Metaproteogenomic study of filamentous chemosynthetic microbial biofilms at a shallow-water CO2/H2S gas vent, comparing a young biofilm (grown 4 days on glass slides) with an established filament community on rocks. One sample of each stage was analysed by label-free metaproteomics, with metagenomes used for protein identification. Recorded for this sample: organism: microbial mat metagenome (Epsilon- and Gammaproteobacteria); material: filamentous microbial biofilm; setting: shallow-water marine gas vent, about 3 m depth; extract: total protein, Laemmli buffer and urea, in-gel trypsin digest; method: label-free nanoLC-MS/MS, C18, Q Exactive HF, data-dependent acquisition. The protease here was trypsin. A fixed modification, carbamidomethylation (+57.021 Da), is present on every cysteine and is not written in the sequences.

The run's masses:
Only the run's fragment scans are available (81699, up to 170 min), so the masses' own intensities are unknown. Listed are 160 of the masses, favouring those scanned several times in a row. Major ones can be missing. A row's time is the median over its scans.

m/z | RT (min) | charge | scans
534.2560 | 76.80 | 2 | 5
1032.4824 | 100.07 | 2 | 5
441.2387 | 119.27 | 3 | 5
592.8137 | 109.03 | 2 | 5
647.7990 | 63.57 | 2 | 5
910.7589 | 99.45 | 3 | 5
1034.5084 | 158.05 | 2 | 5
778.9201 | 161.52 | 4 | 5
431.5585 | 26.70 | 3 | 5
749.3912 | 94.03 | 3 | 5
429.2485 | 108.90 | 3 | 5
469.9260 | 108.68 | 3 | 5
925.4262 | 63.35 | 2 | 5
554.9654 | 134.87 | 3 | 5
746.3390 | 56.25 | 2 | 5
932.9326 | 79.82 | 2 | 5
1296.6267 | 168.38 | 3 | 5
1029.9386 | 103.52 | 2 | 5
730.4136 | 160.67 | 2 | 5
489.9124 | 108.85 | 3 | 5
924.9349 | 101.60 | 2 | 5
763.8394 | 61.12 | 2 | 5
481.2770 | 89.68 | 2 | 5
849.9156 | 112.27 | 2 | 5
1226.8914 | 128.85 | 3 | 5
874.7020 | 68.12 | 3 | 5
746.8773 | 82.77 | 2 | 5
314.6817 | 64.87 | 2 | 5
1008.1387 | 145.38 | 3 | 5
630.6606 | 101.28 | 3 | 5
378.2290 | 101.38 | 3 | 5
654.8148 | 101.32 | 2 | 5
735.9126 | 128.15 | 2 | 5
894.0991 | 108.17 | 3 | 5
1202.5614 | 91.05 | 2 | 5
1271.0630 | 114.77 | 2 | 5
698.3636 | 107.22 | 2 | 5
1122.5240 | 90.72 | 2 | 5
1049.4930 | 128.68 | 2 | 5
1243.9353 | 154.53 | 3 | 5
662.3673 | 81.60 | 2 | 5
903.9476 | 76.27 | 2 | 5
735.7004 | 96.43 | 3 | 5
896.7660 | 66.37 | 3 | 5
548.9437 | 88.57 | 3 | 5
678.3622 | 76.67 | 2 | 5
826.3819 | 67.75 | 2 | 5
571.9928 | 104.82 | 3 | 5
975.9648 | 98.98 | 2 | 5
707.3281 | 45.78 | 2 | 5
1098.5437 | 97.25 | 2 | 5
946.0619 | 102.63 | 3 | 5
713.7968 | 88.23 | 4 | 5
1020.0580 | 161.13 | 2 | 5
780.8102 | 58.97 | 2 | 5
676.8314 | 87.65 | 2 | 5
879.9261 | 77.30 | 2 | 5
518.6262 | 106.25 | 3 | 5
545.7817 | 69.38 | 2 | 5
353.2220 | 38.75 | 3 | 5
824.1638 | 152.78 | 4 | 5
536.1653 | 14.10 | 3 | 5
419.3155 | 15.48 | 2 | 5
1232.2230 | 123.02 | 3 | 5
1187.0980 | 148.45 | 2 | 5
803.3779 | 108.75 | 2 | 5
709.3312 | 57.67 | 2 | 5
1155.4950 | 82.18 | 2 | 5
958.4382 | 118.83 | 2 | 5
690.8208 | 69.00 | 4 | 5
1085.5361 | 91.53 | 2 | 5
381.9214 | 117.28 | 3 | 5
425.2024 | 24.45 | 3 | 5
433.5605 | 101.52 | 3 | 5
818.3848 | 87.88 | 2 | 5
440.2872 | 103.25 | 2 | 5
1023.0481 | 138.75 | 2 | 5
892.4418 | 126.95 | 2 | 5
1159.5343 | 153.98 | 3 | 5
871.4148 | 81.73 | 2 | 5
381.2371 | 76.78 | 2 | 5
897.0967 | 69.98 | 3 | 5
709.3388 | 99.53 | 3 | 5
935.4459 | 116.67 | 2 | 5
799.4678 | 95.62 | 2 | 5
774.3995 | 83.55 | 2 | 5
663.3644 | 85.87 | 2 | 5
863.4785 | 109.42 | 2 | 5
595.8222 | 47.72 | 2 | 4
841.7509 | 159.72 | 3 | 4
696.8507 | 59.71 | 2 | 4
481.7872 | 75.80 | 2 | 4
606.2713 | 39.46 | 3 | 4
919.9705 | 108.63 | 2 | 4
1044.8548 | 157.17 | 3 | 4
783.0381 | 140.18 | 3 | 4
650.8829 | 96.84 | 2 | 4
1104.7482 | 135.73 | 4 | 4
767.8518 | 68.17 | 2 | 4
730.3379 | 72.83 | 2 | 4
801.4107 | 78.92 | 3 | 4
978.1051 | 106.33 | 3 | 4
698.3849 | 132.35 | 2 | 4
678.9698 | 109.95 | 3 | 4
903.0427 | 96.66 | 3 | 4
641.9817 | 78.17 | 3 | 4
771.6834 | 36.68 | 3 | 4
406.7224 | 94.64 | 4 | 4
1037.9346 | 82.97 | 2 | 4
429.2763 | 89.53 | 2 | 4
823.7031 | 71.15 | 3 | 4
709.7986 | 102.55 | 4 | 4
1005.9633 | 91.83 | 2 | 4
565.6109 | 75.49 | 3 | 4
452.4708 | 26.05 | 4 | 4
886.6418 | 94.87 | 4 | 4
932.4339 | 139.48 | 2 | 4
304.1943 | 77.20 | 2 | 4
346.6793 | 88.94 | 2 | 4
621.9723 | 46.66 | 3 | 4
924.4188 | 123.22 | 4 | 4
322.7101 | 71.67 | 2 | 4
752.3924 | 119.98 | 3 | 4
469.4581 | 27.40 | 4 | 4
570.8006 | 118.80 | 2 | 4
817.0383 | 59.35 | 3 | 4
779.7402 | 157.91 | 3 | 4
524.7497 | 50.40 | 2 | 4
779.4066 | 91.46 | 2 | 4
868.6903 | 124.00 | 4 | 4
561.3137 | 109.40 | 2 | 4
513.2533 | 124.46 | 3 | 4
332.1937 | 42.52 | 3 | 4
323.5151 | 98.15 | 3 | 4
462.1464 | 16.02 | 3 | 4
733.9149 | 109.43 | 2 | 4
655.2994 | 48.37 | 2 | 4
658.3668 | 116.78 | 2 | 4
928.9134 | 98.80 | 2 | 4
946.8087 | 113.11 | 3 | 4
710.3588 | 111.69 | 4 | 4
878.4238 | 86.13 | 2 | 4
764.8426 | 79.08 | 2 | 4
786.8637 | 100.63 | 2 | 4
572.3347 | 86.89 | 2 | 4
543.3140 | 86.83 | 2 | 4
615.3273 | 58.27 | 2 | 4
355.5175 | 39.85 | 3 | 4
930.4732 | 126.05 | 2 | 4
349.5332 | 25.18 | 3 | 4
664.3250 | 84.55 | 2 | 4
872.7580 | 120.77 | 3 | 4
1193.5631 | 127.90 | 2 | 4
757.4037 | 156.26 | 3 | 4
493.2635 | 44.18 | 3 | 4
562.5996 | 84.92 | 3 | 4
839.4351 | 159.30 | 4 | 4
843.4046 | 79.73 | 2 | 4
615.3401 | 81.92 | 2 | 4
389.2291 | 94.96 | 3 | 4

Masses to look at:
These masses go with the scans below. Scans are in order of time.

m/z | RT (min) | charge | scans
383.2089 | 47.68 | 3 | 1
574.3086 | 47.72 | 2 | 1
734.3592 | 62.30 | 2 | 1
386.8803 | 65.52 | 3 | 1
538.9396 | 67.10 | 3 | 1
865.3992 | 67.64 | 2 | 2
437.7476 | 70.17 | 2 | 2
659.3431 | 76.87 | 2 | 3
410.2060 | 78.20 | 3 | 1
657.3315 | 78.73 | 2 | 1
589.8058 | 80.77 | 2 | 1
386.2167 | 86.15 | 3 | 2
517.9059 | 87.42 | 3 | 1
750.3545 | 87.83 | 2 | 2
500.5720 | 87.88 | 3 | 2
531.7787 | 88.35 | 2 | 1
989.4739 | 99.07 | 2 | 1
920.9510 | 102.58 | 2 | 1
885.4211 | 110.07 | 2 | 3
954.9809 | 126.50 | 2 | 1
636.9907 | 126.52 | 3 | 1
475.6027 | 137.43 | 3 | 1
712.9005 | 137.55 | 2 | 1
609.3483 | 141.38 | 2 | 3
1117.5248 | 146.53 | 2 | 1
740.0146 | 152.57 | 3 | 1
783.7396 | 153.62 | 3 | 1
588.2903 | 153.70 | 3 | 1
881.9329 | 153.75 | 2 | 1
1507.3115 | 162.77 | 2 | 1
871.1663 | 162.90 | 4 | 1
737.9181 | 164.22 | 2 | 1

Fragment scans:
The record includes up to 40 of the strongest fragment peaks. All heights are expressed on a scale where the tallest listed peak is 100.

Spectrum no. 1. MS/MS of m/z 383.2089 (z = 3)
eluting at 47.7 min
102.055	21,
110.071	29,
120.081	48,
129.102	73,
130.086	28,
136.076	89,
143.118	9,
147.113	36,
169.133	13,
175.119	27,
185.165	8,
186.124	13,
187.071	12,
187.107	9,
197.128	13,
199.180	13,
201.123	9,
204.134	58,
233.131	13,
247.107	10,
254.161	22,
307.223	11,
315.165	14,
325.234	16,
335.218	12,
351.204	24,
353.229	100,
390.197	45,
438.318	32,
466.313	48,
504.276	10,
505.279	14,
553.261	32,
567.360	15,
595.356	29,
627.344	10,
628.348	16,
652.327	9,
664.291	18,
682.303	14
Peaks accounted for:
  147.113 y1 +K
  204.134 y2 +G
  390.197 y4 +GE
  553.261 y5 +Y
  682.303 y6 +E
  254.161 b2 +RP
  353.229 b3 +V
  466.313 b4 +I
  595.356 b5 +E
  129.102 y1-H2O
  130.086 y1-NH3
  186.124 y2-H2O
  187.107 y2-NH3
  315.165 y3-H2O
  664.291 y6-H2O
  335.218 b3-H2O
  325.234 a3
  438.318 a4
  567.360 a5
  169.133 PV-CO internal
  187.071 GE internal
  197.128 PV internal
  102.055 imm E
  136.076 imm Y
Top candidate: RPVIEYGEGK - very high

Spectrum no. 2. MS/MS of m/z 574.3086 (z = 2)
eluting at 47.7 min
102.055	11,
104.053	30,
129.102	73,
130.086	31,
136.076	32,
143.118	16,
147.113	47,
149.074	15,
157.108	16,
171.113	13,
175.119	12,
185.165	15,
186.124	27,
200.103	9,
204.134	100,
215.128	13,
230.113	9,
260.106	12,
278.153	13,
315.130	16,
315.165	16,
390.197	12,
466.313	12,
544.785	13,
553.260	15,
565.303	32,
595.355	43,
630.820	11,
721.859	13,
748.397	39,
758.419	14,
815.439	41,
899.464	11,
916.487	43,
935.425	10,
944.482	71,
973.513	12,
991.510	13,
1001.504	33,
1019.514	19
Same neutral mass as scan 1, at another charge and at about the same time. Recurring here: scan 1's b4, b5, y1, y2, y4 and y5.
Peaks accounted for:
  147.113 y1 +K
  204.134 y2 +G
  390.197 y4 +GE
  553.260 y5 +Y
  991.510 y9
  466.313 b4
  595.355 b5 +E
  758.419 b6 +Y
  815.439 b7 +G
  944.482 b8 +E
  1001.504 b9 +G
  129.102 y1-H2O
  130.086 y1-NH3
  186.124 y2-H2O
  315.165 y3-H2O
  916.487 a8
  973.513 a9
  565.303 precursor-H2O++
  102.055 imm E
  136.076 imm Y
Top candidate: RPVIEYGEGK - very high

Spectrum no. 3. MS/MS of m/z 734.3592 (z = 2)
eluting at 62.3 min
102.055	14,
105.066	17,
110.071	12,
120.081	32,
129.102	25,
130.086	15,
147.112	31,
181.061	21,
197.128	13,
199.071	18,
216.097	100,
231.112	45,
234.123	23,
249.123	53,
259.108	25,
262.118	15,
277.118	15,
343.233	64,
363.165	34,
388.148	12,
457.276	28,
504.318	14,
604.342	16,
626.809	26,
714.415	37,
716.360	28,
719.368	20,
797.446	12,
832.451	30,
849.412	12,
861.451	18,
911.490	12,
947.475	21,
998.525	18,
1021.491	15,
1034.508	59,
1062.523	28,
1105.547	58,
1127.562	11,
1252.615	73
Peaks accounted for:
  147.112 y1 +K
  604.342 y5
  719.368 y6 +D
  832.451 y7 +L
  947.475 y8 +D
  1034.508 y9 +S
  1105.547 y10 +A
  1252.615 y11 +F
  626.809 y11++
  216.097 b2 +SQ
  363.165 b3 +F
  129.102 y1-H2O
  130.086 y1-NH3
  199.071 b2-NH3
  102.055 imm E
  120.081 imm F
Top candidate: SQFASDLDEATRK - very high

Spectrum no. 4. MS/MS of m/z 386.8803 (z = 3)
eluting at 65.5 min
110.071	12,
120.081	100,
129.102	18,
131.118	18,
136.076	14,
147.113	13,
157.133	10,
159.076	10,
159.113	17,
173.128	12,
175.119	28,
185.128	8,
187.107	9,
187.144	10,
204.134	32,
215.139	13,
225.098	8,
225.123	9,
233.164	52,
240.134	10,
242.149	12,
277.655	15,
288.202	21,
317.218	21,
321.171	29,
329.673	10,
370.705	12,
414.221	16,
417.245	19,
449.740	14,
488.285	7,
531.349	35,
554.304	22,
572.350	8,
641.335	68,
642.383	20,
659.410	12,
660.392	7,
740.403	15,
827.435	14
Peaks accounted for:
  175.119 y1 +R
  288.202 y2 +L
  417.245 y3 +E
  554.304 y4 +H
  277.655 y4++
  641.335 y5 +S
  321.171 y5++
  740.403 y6 +V
  370.705 y6++
  827.435 y7 +S
  414.221 y7++
  449.740 y8++ +A
  233.164 a2
  157.133 IA-CO internal
  159.076 AS internal
  159.113 SV-CO internal
  185.128 IA internal
  187.107 SV internal
  225.098 SH internal
  110.071 imm H
  120.081 imm F
Top candidate: FIASVSHELR - very high

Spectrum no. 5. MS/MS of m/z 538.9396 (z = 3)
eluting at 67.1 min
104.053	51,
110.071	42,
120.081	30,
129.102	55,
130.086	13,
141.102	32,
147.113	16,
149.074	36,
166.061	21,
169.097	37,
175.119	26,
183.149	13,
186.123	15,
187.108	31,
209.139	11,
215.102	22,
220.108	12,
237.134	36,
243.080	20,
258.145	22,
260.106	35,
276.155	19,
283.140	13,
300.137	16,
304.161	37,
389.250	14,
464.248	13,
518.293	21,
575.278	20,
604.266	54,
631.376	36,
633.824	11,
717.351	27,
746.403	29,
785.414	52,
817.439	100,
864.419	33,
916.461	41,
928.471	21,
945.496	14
Peaks accounted for:
  147.113 y1 +K
  276.155 y2 +E
  916.461 y8
  169.097 b2 +PA
  300.137 b3 +M
  129.102 y1-H2O
  130.086 y1-NH3
  258.145 y2-H2O
  141.102 a2
  104.053 imm M
Top candidate: PAMVDGKPSLEVDEK - high

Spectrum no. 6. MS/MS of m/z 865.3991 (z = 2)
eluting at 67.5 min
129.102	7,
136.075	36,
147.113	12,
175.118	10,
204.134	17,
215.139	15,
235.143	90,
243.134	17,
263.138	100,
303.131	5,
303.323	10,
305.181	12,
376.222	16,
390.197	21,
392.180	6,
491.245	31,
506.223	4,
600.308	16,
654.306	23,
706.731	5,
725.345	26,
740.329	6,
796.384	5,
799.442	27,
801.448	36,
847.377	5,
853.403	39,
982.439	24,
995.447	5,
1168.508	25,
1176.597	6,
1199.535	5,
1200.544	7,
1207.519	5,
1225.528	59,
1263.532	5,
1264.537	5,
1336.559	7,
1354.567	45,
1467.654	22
Peaks accounted for:
  147.113 y1 +K
  204.134 y2 +G
  390.197 y4 +GE
  491.245 y5 +T
  654.306 y6 +Y
  725.345 y7 +A
  796.384 y8 +A
  853.403 y9 +G
  982.439 y10 +E
  1168.508 y12 +GE
  1225.528 y13 +G
  1354.567 y14 +E
  1467.654 y15 +I
  263.138 b2 +YV
  376.222 b3 +I
  129.102 y1-H2O
  1207.519 y13-H2O
  1336.559 y14-H2O
  235.143 a2
  215.139 IE-CO internal
  243.134 IE internal
  136.075 imm Y
Top candidate: YVIEGGEEGAAYTGEGK - very high

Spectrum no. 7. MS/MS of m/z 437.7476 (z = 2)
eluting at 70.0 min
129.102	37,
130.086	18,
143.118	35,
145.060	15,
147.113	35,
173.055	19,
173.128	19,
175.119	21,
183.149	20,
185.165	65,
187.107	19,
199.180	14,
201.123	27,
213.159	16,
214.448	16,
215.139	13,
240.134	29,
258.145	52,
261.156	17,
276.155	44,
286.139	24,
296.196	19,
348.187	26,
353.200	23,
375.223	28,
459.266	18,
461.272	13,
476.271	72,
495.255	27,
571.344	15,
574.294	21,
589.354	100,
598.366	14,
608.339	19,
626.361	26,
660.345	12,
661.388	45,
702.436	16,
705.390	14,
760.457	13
Peaks accounted for:
  147.113 y1 +K
  276.155 y2 +E
  375.223 y3 +V
  476.271 y4 +T
  589.354 y5 +L
  702.436 y6 +L
  173.055 b2 +DG
  286.139 b3 +L
  129.102 y1-H2O
  130.086 y1-NH3
  571.344 y5-H2O
  145.060 a2
  258.145 a3
  173.128 TV-CO internal
  201.123 TV internal
  215.139 LT internal
Top candidate: DGLLTVEK - high

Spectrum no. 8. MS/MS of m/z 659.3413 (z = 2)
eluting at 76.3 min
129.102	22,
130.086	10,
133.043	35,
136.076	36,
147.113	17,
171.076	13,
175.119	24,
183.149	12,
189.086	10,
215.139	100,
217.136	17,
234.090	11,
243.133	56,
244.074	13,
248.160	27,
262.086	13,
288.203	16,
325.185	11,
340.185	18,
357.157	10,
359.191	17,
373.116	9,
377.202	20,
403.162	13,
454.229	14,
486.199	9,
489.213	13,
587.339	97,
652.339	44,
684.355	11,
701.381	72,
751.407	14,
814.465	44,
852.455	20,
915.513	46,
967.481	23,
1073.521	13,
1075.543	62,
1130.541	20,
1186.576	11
Peaks accounted for:
  147.113 y1 +K
  248.160 y2 +T
  377.202 y3 +E
  587.339 y5 +PI
  701.381 y6 +N
  814.465 y7 +I
  915.513 y8 +T
  1075.543 y9 +C
  243.133 b2 +IE
  403.162 b3 +C
  129.102 y1-H2O
  130.086 y1-NH3
  359.191 y3-H2O
  684.355 y6-NH3
  1186.576 y10-H2O
  486.199 b4-H2O
  215.139 a2
  234.090 CT-CO internal
  244.074 CT-H2O internal
  262.086 CT internal
  325.185 INP internal
  340.185 PIE internal
  454.229 NPIE internal
  489.213 CTIN internal
  133.043 imm C(cam)
Top candidate: IECTINPIETK - very high

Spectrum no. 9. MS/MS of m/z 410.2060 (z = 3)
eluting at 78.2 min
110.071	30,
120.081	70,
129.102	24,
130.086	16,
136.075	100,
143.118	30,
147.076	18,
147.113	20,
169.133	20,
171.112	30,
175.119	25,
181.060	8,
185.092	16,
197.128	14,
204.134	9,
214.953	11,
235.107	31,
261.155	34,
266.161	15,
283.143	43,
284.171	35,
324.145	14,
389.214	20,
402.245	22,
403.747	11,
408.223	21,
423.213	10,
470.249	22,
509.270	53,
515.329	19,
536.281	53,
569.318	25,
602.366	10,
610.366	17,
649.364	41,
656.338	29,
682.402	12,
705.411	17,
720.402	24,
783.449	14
Peaks accounted for:
  175.119 y1 +R
  402.245 y3 +LN
  515.329 y4 +I
  110.071 imm H
  120.081 imm F
Top candidate: QDGFEHILNR - very low

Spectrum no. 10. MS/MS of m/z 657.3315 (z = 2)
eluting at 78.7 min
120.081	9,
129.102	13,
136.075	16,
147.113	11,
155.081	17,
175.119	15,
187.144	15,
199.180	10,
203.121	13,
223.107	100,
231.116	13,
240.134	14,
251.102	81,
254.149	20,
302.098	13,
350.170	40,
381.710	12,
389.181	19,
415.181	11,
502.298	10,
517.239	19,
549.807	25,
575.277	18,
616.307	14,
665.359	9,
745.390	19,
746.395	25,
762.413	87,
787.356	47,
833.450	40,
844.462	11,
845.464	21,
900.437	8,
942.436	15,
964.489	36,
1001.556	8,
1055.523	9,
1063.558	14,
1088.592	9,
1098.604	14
Peaks accounted for:
  147.113 y1 +K
  502.298 y4 +QQV
  665.359 y5 +Y
  762.413 y6 +P
  381.710 y6++
  833.450 y7 +A
  964.489 y8 +M
  1063.558 y9 +V
  251.102 b2 +SY
  350.170 b3 +V
  129.102 y1-H2O
  745.390 y6-NH3
  223.107 a2
  203.121 VM-CO internal
  231.116 VM internal
  389.181 PYQ internal
  517.239 PYQQ internal
  616.307 PYQQV internal
  136.075 imm Y
Top candidate: SYVMAPYQQVK - very high

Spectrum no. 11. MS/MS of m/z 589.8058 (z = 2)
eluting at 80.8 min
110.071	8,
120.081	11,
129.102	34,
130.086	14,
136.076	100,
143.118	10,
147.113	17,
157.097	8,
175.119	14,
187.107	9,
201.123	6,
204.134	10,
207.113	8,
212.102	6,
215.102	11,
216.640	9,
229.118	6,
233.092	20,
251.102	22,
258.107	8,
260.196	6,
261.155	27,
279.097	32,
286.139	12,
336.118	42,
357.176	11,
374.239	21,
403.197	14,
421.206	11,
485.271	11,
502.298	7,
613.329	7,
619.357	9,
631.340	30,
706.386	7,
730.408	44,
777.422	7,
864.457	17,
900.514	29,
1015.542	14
Peaks accounted for:
  147.113 y1 +K
  204.134 y2 +G
  261.155 y3 +G
  374.239 y4 +L
  502.298 y5 +Q
  631.340 y6 +E
  730.408 y7 +V
  900.514 y9 +GL
  1015.542 y10 +D
  279.097 b2 +YD
  336.118 b3 +G
  129.102 y1-H2O
  130.086 y1-NH3
  187.107 y2-NH3
  485.271 y5-NH3
  613.329 y6-H2O
  251.102 a2
  201.123 VE-CO internal
  229.118 VE internal
  258.107 EQ internal
  286.139 DGL internal
  357.176 VEQ internal
  136.076 imm Y
Top candidate: YDGLVEQLGGK - low or YDGLVEQIGGK - low

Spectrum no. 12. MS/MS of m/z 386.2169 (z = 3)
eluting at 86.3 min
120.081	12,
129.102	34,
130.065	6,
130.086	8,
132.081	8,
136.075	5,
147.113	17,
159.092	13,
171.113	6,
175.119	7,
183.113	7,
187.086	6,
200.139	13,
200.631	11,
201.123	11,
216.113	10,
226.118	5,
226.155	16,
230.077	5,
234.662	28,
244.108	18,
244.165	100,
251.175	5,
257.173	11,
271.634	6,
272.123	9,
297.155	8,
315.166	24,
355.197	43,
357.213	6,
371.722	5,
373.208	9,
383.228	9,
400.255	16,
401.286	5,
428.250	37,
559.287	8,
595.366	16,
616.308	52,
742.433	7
Peaks accounted for:
  147.113 y1 +K
  244.165 y2 +P
  373.208 y3 +E
  559.287 y4 +W
  616.308 y5 +G
  200.139 b2 +AK
  428.250 b4 +EV
  129.102 y1-H2O
  130.086 y1-NH3
  226.155 y2-H2O
  355.197 y3-H2O
  271.634 y4-NH3++
  183.113 b2-NH3
  400.255 a4
  171.113 LG internal
  216.113 GW-CO internal
  244.108 GW internal
  357.213 KEV internal
  159.092 imm W
Top candidate: AKEVLGWEPK - very high

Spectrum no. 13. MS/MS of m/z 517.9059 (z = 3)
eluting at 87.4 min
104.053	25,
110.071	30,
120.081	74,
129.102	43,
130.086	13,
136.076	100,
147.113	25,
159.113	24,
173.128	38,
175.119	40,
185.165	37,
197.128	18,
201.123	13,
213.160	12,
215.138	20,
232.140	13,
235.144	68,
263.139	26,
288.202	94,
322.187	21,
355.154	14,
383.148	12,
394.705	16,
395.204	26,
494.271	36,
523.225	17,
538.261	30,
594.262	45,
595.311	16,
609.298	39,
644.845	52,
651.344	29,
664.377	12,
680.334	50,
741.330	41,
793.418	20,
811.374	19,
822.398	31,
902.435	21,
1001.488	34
Peaks accounted for:
  175.119 y1 +R
  232.140 y2 +G
  395.204 y3 +Y
  494.271 y4 +V
  609.298 y5 +D
  680.334 y6 +A
  811.374 y7 +M
  523.225 b5
  594.262 b6 +A
  741.330 b7 +F
  235.144 VY-CO internal
  263.139 VY internal
  104.053 imm M
  110.071 imm H
  120.081 imm F
  136.076 imm Y
Top candidate: HEQGAAFMADVYGR - very high

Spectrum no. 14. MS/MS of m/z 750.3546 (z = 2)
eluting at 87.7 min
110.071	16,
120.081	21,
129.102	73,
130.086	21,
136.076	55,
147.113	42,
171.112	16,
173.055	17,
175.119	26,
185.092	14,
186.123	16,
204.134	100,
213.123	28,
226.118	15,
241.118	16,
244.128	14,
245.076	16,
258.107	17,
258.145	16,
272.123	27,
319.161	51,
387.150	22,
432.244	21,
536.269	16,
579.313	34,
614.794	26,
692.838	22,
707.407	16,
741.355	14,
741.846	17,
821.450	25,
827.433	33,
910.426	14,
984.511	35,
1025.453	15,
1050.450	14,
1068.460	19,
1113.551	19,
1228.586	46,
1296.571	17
Peaks accounted for:
  147.113 y1 +K
  204.134 y2 +G
  319.161 y3 +D
  432.244 y4 +I
  579.313 y5 +F
  707.407 y6 +K
  821.450 y7 +N
  984.511 y8 +Y
  1113.551 y9 +E
  1228.586 y10 +D
  614.794 y10++
  692.838 y12++ +GV
  173.055 b2 +DG
  272.123 b3 +V
  387.150 b4 +D
  1068.460 b9
  1296.571 b11 +ID
  129.102 y1-H2O
  130.086 y1-NH3
  186.123 y2-H2O
  1050.450 b9-H2O
  244.128 a3
  741.846 precursor-NH3++
  245.076 DE internal
  120.081 imm F
  136.076 imm Y
Top candidate: DGVDEYNKFIDGK - very high

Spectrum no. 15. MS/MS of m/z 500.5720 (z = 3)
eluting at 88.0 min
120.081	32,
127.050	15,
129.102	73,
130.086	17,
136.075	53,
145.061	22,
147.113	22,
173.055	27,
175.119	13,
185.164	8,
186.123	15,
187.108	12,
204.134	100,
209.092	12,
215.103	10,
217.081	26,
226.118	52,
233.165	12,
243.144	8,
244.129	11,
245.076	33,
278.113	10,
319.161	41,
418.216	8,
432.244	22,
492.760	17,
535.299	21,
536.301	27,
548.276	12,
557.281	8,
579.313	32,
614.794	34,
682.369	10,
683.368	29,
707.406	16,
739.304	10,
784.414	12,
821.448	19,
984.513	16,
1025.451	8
The same neutral mass as scan 14, in a different charge state and at about the same time. Recurring here: that scan's y2, y3, y4, y5, y6, y7, y8 and y10++.
Peaks accounted for:
  147.113 y1 +K
  204.134 y2 +G
  319.161 y3 +D
  432.244 y4 +I
  579.313 y5 +F
  707.406 y6 +K
  821.448 y7 +N
  984.513 y8 +Y
  492.760 y8++
  557.281 y9++ +E
  614.794 y10++ +D
  173.055 b2 +DG
  129.102 y1-H2O
  130.086 y1-NH3
  186.123 y2-H2O
  187.108 y2-NH3
  548.276 y9-H2O++
  145.061 a2
  244.129 a3
  215.103 VD internal
  217.081 DE-CO internal
  243.144 NK internal
  245.076 DE internal
  278.113 YN internal
  120.081 imm F
  136.075 imm Y
Top candidate: DGVDEYNKFIDGK - very high

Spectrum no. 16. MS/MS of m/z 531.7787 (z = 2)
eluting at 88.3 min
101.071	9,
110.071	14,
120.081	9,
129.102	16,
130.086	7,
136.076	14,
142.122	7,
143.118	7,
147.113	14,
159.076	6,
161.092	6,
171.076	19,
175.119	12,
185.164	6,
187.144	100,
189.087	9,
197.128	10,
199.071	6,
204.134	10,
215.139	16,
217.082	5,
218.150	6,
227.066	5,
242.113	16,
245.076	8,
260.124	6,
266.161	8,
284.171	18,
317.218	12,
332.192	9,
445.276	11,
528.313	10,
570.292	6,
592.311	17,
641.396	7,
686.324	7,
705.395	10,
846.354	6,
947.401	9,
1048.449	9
Peaks accounted for:
  147.113 y1 +K
  218.150 y2 +A
  332.192 y3 +N
  445.276 y4 +I
  592.311 y5 +M[Oxidation]
  705.395 y6 +L
  245.076 b2 +ED
  129.102 y1-H2O
  130.086 y1-NH3
  528.313 y5-CH4SO
  641.396 y6-CH4SO
  227.066 b2-H2O
  217.082 a2
Top candidate: EDLLM[Oxidation]INAK - very high

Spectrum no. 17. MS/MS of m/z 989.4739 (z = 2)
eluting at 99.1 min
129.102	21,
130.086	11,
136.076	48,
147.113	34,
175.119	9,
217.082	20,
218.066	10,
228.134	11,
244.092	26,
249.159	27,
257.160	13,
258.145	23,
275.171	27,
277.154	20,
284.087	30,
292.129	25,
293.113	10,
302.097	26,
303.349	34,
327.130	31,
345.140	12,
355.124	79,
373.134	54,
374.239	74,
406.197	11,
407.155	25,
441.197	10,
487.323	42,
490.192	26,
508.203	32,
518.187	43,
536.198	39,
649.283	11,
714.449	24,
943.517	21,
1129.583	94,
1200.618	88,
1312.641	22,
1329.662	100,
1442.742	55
Peaks accounted for:
  147.113 y1 +K
  275.171 y2 +Q
  374.239 y3 +V
  487.323 y4 +I
  714.449 y6 +NL
  943.517 y8 +ND
  1129.583 y10 +GE
  1200.618 y11 +A
  1329.662 y12 +E
  1442.742 y13 +I
  302.097 b3 +EDG
  373.134 b4 +A
  536.198 b5 +Y
  649.283 b6 +I
  129.102 y1-H2O
  130.086 y1-NH3
  257.160 y2-H2O
  258.145 y2-NH3
  1312.641 y12-NH3
  284.087 b3-H2O
  355.124 b4-H2O
  518.187 b5-H2O
  217.082 a2
  345.140 a4
  508.203 a5
  228.134 NL internal
  244.092 EN internal
  249.159 YI-CO internal
  277.154 YI internal
  292.129 GAY internal
  406.197 YIE internal
  407.155 DGAY internal
  136.076 imm Y
Top candidate: EDGAYIEAGENDNLIVQK - very high

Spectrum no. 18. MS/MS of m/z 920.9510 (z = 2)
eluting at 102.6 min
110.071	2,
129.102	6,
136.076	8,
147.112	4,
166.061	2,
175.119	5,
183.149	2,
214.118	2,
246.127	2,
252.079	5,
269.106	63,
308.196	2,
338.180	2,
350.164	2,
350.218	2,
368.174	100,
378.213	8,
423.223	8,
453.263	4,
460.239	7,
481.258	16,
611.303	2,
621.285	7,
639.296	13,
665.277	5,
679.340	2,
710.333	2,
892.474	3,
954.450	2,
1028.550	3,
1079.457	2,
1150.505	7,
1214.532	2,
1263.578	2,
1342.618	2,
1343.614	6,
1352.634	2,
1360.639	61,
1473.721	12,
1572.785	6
Peaks accounted for:
  147.112 y1 +K
  665.277 y5
  1079.457 y9
  1150.505 y10 +A
  1263.578 y11 +L
  1360.639 y12 +P
  1473.721 y13 +I
  1572.785 y14 +V
  269.106 b2 +MH
  368.174 b3 +V
  481.258 b4 +I
  129.102 y1-H2O
  1342.618 y12-H2O
  1343.614 y12-NH3
  350.164 b3-H2O
  453.263 a4
  214.118 NV internal
  350.218 HVI internal
  110.071 imm H
Top candidate: MHVIPLANSNVEEMEK - very high

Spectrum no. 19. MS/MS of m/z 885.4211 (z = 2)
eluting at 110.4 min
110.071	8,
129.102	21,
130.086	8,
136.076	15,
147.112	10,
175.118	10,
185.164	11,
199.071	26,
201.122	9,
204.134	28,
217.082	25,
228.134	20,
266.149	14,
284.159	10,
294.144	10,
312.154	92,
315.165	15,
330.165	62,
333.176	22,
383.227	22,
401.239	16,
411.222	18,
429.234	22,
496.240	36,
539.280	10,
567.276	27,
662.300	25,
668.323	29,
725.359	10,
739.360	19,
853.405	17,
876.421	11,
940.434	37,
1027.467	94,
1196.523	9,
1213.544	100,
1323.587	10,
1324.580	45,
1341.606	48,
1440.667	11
Peaks accounted for:
  147.112 y1 +K
  204.134 y2 +G
  333.176 y3 +E
  496.240 y4 +Y
  567.276 y5 +A
  668.323 y6 +T
  739.360 y7 +A
  853.405 y8 +N
  940.434 y9 +S
  1027.467 y10 +S
  1213.544 y11 +W
  1341.606 y12 +Q
  1440.667 y13 +V
  217.082 b2 +ES
  330.165 b3 +L
  429.234 b4 +V
  129.102 y1-H2O
  130.086 y1-NH3
  315.165 y3-H2O
  1196.523 y11-NH3
  1323.587 y12-H2O
  1324.580 y12-NH3
  662.300 y12-H2O++
  199.071 b2-H2O
  312.154 b3-H2O
  411.222 b4-H2O
  539.280 b5-H2O
  725.359 b6-H2O
  401.239 a4
  876.421 precursor-H2O++
  201.122 SL internal
  228.134 VQ internal
  136.076 imm Y
Top candidate: ESLVQWSSNATAYEGK - very high

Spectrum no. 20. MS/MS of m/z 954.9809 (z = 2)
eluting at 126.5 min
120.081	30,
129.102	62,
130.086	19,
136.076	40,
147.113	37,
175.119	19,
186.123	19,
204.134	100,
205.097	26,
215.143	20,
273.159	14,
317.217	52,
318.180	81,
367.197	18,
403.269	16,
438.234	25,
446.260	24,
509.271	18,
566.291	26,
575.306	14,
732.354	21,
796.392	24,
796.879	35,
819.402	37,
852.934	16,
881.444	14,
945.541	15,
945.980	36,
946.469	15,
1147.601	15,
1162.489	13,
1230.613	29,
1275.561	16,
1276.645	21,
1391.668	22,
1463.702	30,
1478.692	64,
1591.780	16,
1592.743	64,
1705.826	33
Peaks accounted for:
  147.113 y1 +K
  204.134 y2 +G
  317.217 y3 +I
  446.260 y4 +E
  575.306 y5 +E
  945.541 y8 +RTL
  1147.601 y10 +SD
  1276.645 y11 +E
  1391.668 y12 +D
  1478.692 y13 +S
  1591.780 y14 +L
  796.392 y14++
  852.934 y15++ +L
  881.444 y16++ +G
  205.097 b2 +FG
  318.180 b3 +L
  1463.702 b13
  732.354 b13++
  1592.743 b14 +E
  796.879 b14++
  1705.826 b15 +I
  129.102 y1-H2O
  130.086 y1-NH3
  186.123 y2-H2O
  945.980 precursor-H2O++
  946.469 precursor-NH3++
  120.081 imm F
Top candidate: FGLLSDESDRTLEEIGK - very high

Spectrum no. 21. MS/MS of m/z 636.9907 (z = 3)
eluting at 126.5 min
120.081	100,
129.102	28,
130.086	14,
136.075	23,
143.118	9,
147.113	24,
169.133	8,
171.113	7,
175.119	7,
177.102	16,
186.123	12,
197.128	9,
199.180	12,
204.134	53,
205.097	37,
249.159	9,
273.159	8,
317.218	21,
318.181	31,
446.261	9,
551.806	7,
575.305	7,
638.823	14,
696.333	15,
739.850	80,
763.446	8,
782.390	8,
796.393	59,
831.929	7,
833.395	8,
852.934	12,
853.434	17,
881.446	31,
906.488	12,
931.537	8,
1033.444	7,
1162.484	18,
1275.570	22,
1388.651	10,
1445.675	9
The same neutral mass as scan 20, at another charge and at about the same time. The peaks in common include scan 20's y1, y2, y3, y4, y5, y14++, y15++ and y16++.
Peaks accounted for:
  147.113 y1 +K
  204.134 y2 +G
  317.218 y3 +I
  446.261 y4 +E
  575.305 y5 +E
  638.823 y11++
  696.333 y12++ +D
  739.850 y13++ +S
  796.393 y14++ +L
  852.934 y15++ +L
  881.446 y16++ +G
  205.097 b2 +FG
  318.181 b3 +L
  129.102 y1-H2O
  130.086 y1-NH3
  186.123 y2-H2O
  177.102 a2
  143.118 GL-CO internal
  171.113 GL internal
  120.081 imm F
  853.434 y15++ isotope
Top candidate: FGLLSDESDRTLEEIGK - very high

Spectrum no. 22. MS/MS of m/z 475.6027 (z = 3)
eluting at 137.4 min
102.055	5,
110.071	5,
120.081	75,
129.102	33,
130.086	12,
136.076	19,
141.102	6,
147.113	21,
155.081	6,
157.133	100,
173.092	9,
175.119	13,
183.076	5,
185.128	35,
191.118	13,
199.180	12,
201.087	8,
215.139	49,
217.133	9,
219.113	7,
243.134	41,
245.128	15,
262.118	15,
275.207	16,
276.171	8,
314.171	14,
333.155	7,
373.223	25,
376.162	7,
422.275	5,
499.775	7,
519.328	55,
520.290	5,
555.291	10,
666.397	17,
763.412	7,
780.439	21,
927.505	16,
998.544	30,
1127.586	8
Peaks accounted for:
  147.113 y1 +K
  275.207 y2 +K
  422.275 y3 +F
  519.328 y4 +P
  666.397 y5 +F
  780.439 y6 +N
  927.505 y7 +F
  998.544 y8 +A
  499.775 y8++
  1127.586 y9 +E
  185.128 b2 +AL
  129.102 y1-H2O
  130.086 y1-NH3
  763.412 y6-NH3
  555.291 y9-H2O++
  157.133 a2
  173.092 EA-CO internal
  183.076 EA-H2O internal
  191.118 AF-CO internal
  201.087 EA internal
  215.139 LE-CO internal
  217.133 FP-CO internal
  219.113 AF internal
  243.134 LE internal
  245.128 FP internal
  262.118 FN internal
  276.171 FK internal
  314.171 LEA internal
  333.155 AFN internal
  373.223 PFK internal
  520.290 FPFK internal
  102.055 imm E
  120.081 imm F
Top candidate: ALLEAFNFPFKK - very high

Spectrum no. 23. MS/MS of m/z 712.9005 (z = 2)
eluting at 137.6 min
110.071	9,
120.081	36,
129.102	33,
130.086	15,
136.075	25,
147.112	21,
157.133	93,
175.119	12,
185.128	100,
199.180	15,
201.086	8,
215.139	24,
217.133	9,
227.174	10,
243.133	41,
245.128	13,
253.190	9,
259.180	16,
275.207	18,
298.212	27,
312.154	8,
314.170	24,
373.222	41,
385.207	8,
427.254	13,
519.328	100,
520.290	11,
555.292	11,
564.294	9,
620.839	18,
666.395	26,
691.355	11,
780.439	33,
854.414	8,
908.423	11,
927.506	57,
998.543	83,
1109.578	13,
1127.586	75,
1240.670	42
The same neutral mass as scan 22, in a different charge state and at about the same time. The peaks in common include scan 22's y1, y2, y4, y5, y6, y7, y8 and y9.
Peaks accounted for:
  147.112 y1 +K
  275.207 y2 +K
  519.328 y4 +PF
  666.395 y5 +F
  780.439 y6 +N
  927.506 y7 +F
  998.543 y8 +A
  1127.586 y9 +E
  564.294 y9++
  1240.670 y10 +L
  620.839 y10++
  185.128 b2 +AL
  298.212 b3 +L
  427.254 b4 +E
  129.102 y1-H2O
  130.086 y1-NH3
  1109.578 y9-H2O
  555.292 y9-H2O++
  157.133 a2
  199.180 LL-CO internal
  201.086 EA internal
  215.139 LE-CO internal
  217.133 FP-CO internal
  227.174 LL internal
  243.133 LE internal
  245.128 FP internal
  314.170 LEA internal
  373.222 PFK internal
  520.290 FPFK internal
  120.081 imm F
Top candidate: ALLEAFNFPFKK - very high

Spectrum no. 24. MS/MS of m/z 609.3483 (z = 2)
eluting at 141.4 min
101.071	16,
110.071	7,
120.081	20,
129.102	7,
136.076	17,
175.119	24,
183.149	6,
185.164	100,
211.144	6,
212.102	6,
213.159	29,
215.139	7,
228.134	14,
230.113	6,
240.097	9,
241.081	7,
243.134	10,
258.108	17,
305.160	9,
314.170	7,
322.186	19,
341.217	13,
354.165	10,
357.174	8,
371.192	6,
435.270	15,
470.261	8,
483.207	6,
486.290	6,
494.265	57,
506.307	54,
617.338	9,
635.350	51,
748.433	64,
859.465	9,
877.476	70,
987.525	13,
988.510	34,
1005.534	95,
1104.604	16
Peaks accounted for: -
Top candidate: unknown

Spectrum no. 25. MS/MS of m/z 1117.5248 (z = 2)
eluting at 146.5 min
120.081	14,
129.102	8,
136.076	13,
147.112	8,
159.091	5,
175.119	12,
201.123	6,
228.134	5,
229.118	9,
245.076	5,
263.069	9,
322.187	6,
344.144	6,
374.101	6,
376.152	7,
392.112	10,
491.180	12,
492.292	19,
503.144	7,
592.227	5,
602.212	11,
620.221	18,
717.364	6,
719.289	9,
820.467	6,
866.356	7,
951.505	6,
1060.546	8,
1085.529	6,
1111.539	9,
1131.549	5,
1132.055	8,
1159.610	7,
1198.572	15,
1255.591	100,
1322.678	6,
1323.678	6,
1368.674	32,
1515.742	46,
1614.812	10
Peaks accounted for:
  175.119 y1 +R
  322.187 y2 +F
  492.292 y4 +GL
  820.467 y7 +TNI
  951.505 y8 +M
  1111.539 y9 +C
  1198.572 y10 +S
  1255.591 y11 +G
  1368.674 y12 +I
  1515.742 y13 +F
  1614.812 y14 +V
  229.118 b2 +VE
  376.152 b3 +M[Oxidation]
  491.180 b4 +D
  620.221 b5 +E
  719.289 b6 +V
  866.356 b7 +F
  602.212 b5-H2O
  201.123 a2
  592.227 a5
  228.134 NI internal
  245.076 DE internal
  263.069 M[Oxidation]D internal
  344.144 DEV internal
  374.101 EM[Oxidation]D-H2O internal
  392.112 EM[Oxidation]D internal
  120.081 imm F
Top candidate: VEM[Oxidation]DEVFIGSCMTNIGLFR - high

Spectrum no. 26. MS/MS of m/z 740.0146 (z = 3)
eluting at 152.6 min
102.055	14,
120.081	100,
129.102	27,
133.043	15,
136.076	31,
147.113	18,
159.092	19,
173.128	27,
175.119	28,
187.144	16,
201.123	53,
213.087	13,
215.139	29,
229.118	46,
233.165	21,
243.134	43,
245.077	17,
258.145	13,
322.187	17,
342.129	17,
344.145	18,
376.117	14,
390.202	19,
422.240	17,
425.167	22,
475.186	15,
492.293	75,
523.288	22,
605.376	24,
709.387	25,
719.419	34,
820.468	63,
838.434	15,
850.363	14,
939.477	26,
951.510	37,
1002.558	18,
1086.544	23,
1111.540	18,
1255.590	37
Against scan 25, the neutral mass is about 16.01 Da lighter. The peaks in common include scan 25's b2, y1, y2, y4, y7, y8, y9 and y11. Shifted by that mass: that scan's b7 to 850.363.
Peaks accounted for:
  175.119 y1 +R
  322.187 y2 +F
  492.293 y4 +GL
  605.376 y5 +I
  719.419 y6 +N
  820.468 y7 +T
  951.510 y8 +M
  1111.540 y9 +C
  1255.590 y11 +GS
  229.118 b2 +VE
  475.186 b4 +MD
  850.363 b7 +EVF
  201.123 a2
  245.077 DE internal
  258.145 IGS internal
  344.145 DEV internal
  376.117 EMD internal
  102.055 imm E
  120.081 imm F
  133.043 imm C(cam)
Top candidate: VEMDEVFIGSCMTNIGLFR - very high

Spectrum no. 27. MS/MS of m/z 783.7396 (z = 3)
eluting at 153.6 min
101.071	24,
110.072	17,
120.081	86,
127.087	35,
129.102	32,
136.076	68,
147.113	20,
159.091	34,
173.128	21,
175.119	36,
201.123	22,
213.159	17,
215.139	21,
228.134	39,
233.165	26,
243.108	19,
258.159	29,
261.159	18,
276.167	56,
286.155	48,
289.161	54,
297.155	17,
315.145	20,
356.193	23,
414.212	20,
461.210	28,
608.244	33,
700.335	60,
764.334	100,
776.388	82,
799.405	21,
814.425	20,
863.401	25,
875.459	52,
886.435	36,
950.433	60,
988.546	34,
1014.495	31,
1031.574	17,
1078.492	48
Peaks accounted for:
  175.119 y1 +R
  289.161 y2 +N
  461.210 y4 +GD
  608.244 y5 +M[Oxidation]
  764.334 y7 +GV
  863.401 y8 +V
  950.433 y9 +S
  1078.492 y10 +Q
  286.155 b2 +VW
  414.212 b3 +Q
  700.335 y7-CH4SO
  799.405 y8-CH4SO
  886.435 y9-CH4SO
  1014.495 y10-CH4SO
  814.425 b7-H2O
  258.159 a2
  173.128 TV-CO internal
  201.123 TV internal
  213.159 VL internal
  228.134 LN internal
  315.145 WQ internal
  101.071 imm Q
  120.081 imm F
  159.091 imm W
Top candidate: VWQAFTVLLNVQSVGVM[Oxidation]GDNR - very high

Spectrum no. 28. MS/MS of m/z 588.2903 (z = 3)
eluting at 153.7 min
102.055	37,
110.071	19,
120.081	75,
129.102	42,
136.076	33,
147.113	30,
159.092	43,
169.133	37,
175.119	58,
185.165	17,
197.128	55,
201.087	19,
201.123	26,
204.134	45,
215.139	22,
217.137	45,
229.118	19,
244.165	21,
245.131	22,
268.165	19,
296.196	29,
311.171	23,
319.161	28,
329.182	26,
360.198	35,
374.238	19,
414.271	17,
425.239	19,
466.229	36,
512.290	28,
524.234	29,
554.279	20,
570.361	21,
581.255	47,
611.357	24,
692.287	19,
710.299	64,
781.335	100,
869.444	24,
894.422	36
Peaks accounted for:
  147.113 y1 +K
  204.134 y2 +G
  319.161 y3 +D
  466.229 y4 +F
  581.255 y5 +D
  710.299 y6 +E
  781.335 y7 +A
  894.422 y8 +L
  245.131 b2 +MI
  512.290 b5 +APV
  611.357 b6 +V
  869.444 b8 +EE
  129.102 y1-H2O
  692.287 y6-H2O
  217.137 a2
  169.133 PV-CO internal
  197.128 PV internal
  201.087 AE internal
  201.123 VE-CO internal
  229.118 VE internal
  268.165 APV internal
  296.196 PVV internal
  425.239 PVVE internal
  554.279 PVVEE internal
  102.055 imm E
  120.081 imm F
Top candidate: MIAPVVEELAEDFDGK - very high

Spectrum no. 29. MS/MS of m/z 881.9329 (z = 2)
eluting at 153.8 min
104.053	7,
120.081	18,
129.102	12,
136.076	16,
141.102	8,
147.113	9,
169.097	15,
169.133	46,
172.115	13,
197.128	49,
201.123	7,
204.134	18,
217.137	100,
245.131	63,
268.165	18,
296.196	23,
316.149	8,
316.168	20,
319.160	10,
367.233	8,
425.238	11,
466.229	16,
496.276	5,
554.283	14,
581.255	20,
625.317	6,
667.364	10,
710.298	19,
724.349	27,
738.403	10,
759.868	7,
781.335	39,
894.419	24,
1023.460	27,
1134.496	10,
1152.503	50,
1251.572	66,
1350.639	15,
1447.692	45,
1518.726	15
Same neutral mass as scan 28, in a different charge state and at about the same time. The peaks in common include scan 28's y1, y2, y3, y4, y5, y6, y7 and y8.
Peaks accounted for:
  147.113 y1 +K
  204.134 y2 +G
  319.160 y3 +D
  466.229 y4 +F
  581.255 y5 +D
  710.298 y6 +E
  781.335 y7 +A
  894.419 y8 +L
  1023.460 y9 +E
  1152.503 y10 +E
  1251.572 y11 +V
  1350.639 y12 +V
  1447.692 y13 +P
  724.349 y13++
  1518.726 y14 +A
  759.868 y14++
  245.131 b2 +MI
  316.168 b3 +A
  129.102 y1-H2O
  1134.496 y10-H2O
  217.137 a2
  141.102 AP-CO internal
  169.097 AP internal
  169.133 PV-CO internal
  197.128 PV internal
  268.165 APV internal
  296.196 PVV internal
  367.233 APVV internal
  425.238 PVVE internal
  554.283 PVVEE internal
  667.364 PVVEEL internal
  104.053 imm M
  120.081 imm F
Top candidate: MIAPVVEELAEDFDGK - very high

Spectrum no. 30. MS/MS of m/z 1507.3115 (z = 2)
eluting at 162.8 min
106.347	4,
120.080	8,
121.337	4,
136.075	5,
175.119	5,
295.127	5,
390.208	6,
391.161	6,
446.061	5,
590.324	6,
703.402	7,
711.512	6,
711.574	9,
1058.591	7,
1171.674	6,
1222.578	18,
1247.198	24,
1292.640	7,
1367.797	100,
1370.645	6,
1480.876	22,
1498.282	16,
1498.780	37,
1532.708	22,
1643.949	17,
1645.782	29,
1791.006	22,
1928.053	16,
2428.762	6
Peaks accounted for: -
Top candidate: no peptide assigned

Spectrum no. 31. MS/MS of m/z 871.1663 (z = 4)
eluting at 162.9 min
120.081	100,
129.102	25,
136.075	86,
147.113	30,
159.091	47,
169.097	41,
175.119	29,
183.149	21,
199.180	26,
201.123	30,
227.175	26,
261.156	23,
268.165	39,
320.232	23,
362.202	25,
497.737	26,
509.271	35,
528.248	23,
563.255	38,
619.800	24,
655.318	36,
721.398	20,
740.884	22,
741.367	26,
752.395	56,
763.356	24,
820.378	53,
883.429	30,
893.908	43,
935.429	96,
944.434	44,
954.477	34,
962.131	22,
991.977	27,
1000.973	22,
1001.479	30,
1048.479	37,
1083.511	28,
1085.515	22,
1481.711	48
Peaks accounted for:
  147.113 y1 +K
  261.156 y2 +N
  362.202 y3 +T
  509.271 y4 +F
  752.395 y7 +GSV
  883.429 y8 +M
  954.477 y9 +A
  1083.511 y10 +E
  1481.711 y14
  497.737 b8++
  563.255 b9++ +M
  619.800 b10++ +I
  655.318 b11++ +A
  763.356 b13++ +SE
  820.378 b14++ +N
  893.908 b15++ +F
  944.434 b16++ +T
  1000.973 b17++ +L
  129.102 y1-H2O
  935.429 b16-H2O++
  991.977 b17-H2O++
  169.097 PA internal
  268.165 PAV internal
  528.248 PAVME internal
  120.081 imm F
  1001.479 b17++ isotope
Top candidate: ERQSNHLEMIASENFTLPAVMEAMGSVFTNK - very high

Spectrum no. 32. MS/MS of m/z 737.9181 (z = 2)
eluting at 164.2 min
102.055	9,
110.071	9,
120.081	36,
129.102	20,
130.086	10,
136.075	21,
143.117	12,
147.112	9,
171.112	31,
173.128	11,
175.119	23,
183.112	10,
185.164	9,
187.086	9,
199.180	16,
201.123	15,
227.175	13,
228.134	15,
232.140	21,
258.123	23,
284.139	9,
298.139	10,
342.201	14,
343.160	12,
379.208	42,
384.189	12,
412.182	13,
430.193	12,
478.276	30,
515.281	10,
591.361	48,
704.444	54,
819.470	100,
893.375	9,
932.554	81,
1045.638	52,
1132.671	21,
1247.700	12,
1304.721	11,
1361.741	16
Peaks accounted for:
  175.119 y1 +R
  232.140 y2 +G
  379.208 y3 +F
  478.276 y4 +V
  591.361 y5 +L
  704.444 y6 +I
  819.470 y7 +D
  932.554 y8 +L
  1045.638 y9 +L
  1132.671 y10 +S
  1247.700 y11 +N[Deamidated]
  1304.721 y12 +G
  1361.741 y13 +G
  171.112 b2 +LG
  228.134 b3 +G
  343.160 b4 +N[Deamidated]
  430.193 b5 +S
  412.182 b5-H2O
  143.117 a2
  173.128 SL-CO internal
  183.112 SL-H2O internal
  199.180 LL-CO internal
  201.123 SL internal
  227.175 LL internal
  342.201 LLD internal
  120.081 imm F
Top candidate: LGGN[Deamidated]SLLDILVFGR - very high

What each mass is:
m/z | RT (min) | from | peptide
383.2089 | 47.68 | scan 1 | RPVIEYGEGK
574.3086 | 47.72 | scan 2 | RPVIEYGEGK
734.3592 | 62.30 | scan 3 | SQFASDLDEATRK
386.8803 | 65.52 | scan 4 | FIASVSHELR
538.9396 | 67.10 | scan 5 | PAMVDGKPSLEVDEK
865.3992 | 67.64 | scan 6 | YVIEGGEEGAAYTGEGK
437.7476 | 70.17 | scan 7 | DGLLTVEK
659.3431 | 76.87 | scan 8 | IECTINPIETK
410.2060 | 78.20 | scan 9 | QDGFEHILNR (only a guess)
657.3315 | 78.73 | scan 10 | SYVMAPYQQVK
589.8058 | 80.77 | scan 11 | YDGLVEQLGGK (I or L uncertain)
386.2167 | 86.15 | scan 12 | AKEVLGWEPK
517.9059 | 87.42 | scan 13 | HEQGAAFMADVYGR
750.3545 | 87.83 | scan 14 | DGVDEYNKFIDGK
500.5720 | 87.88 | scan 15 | DGVDEYNKFIDGK
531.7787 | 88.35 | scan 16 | EDLLM[Oxidation]INAK
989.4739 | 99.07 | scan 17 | EDGAYIEAGENDNLIVQK
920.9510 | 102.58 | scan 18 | MHVIPLANSNVEEMEK
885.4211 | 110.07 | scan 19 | ESLVQWSSNATAYEGK
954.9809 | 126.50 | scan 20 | FGLLSDESDRTLEEIGK
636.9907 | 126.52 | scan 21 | FGLLSDESDRTLEEIGK
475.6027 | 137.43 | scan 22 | ALLEAFNFPFKK
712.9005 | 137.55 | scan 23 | ALLEAFNFPFKK
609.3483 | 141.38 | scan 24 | no label
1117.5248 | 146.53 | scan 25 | VEM[Oxidation]DEVFIGSCMTNIGLFR
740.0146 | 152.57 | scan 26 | VEMDEVFIGSCMTNIGLFR
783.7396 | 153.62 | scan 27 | VWQAFTVLLNVQSVGVM[Oxidation]GDNR
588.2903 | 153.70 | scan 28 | MIAPVVEELAEDFDGK
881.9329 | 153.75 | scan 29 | MIAPVVEELAEDFDGK
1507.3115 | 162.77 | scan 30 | no label
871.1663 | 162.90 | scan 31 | ERQSNHLEMIASENFTLPAVMEAMGSVFTNK
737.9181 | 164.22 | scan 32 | LGGN[Deamidated]SLLDILVFGR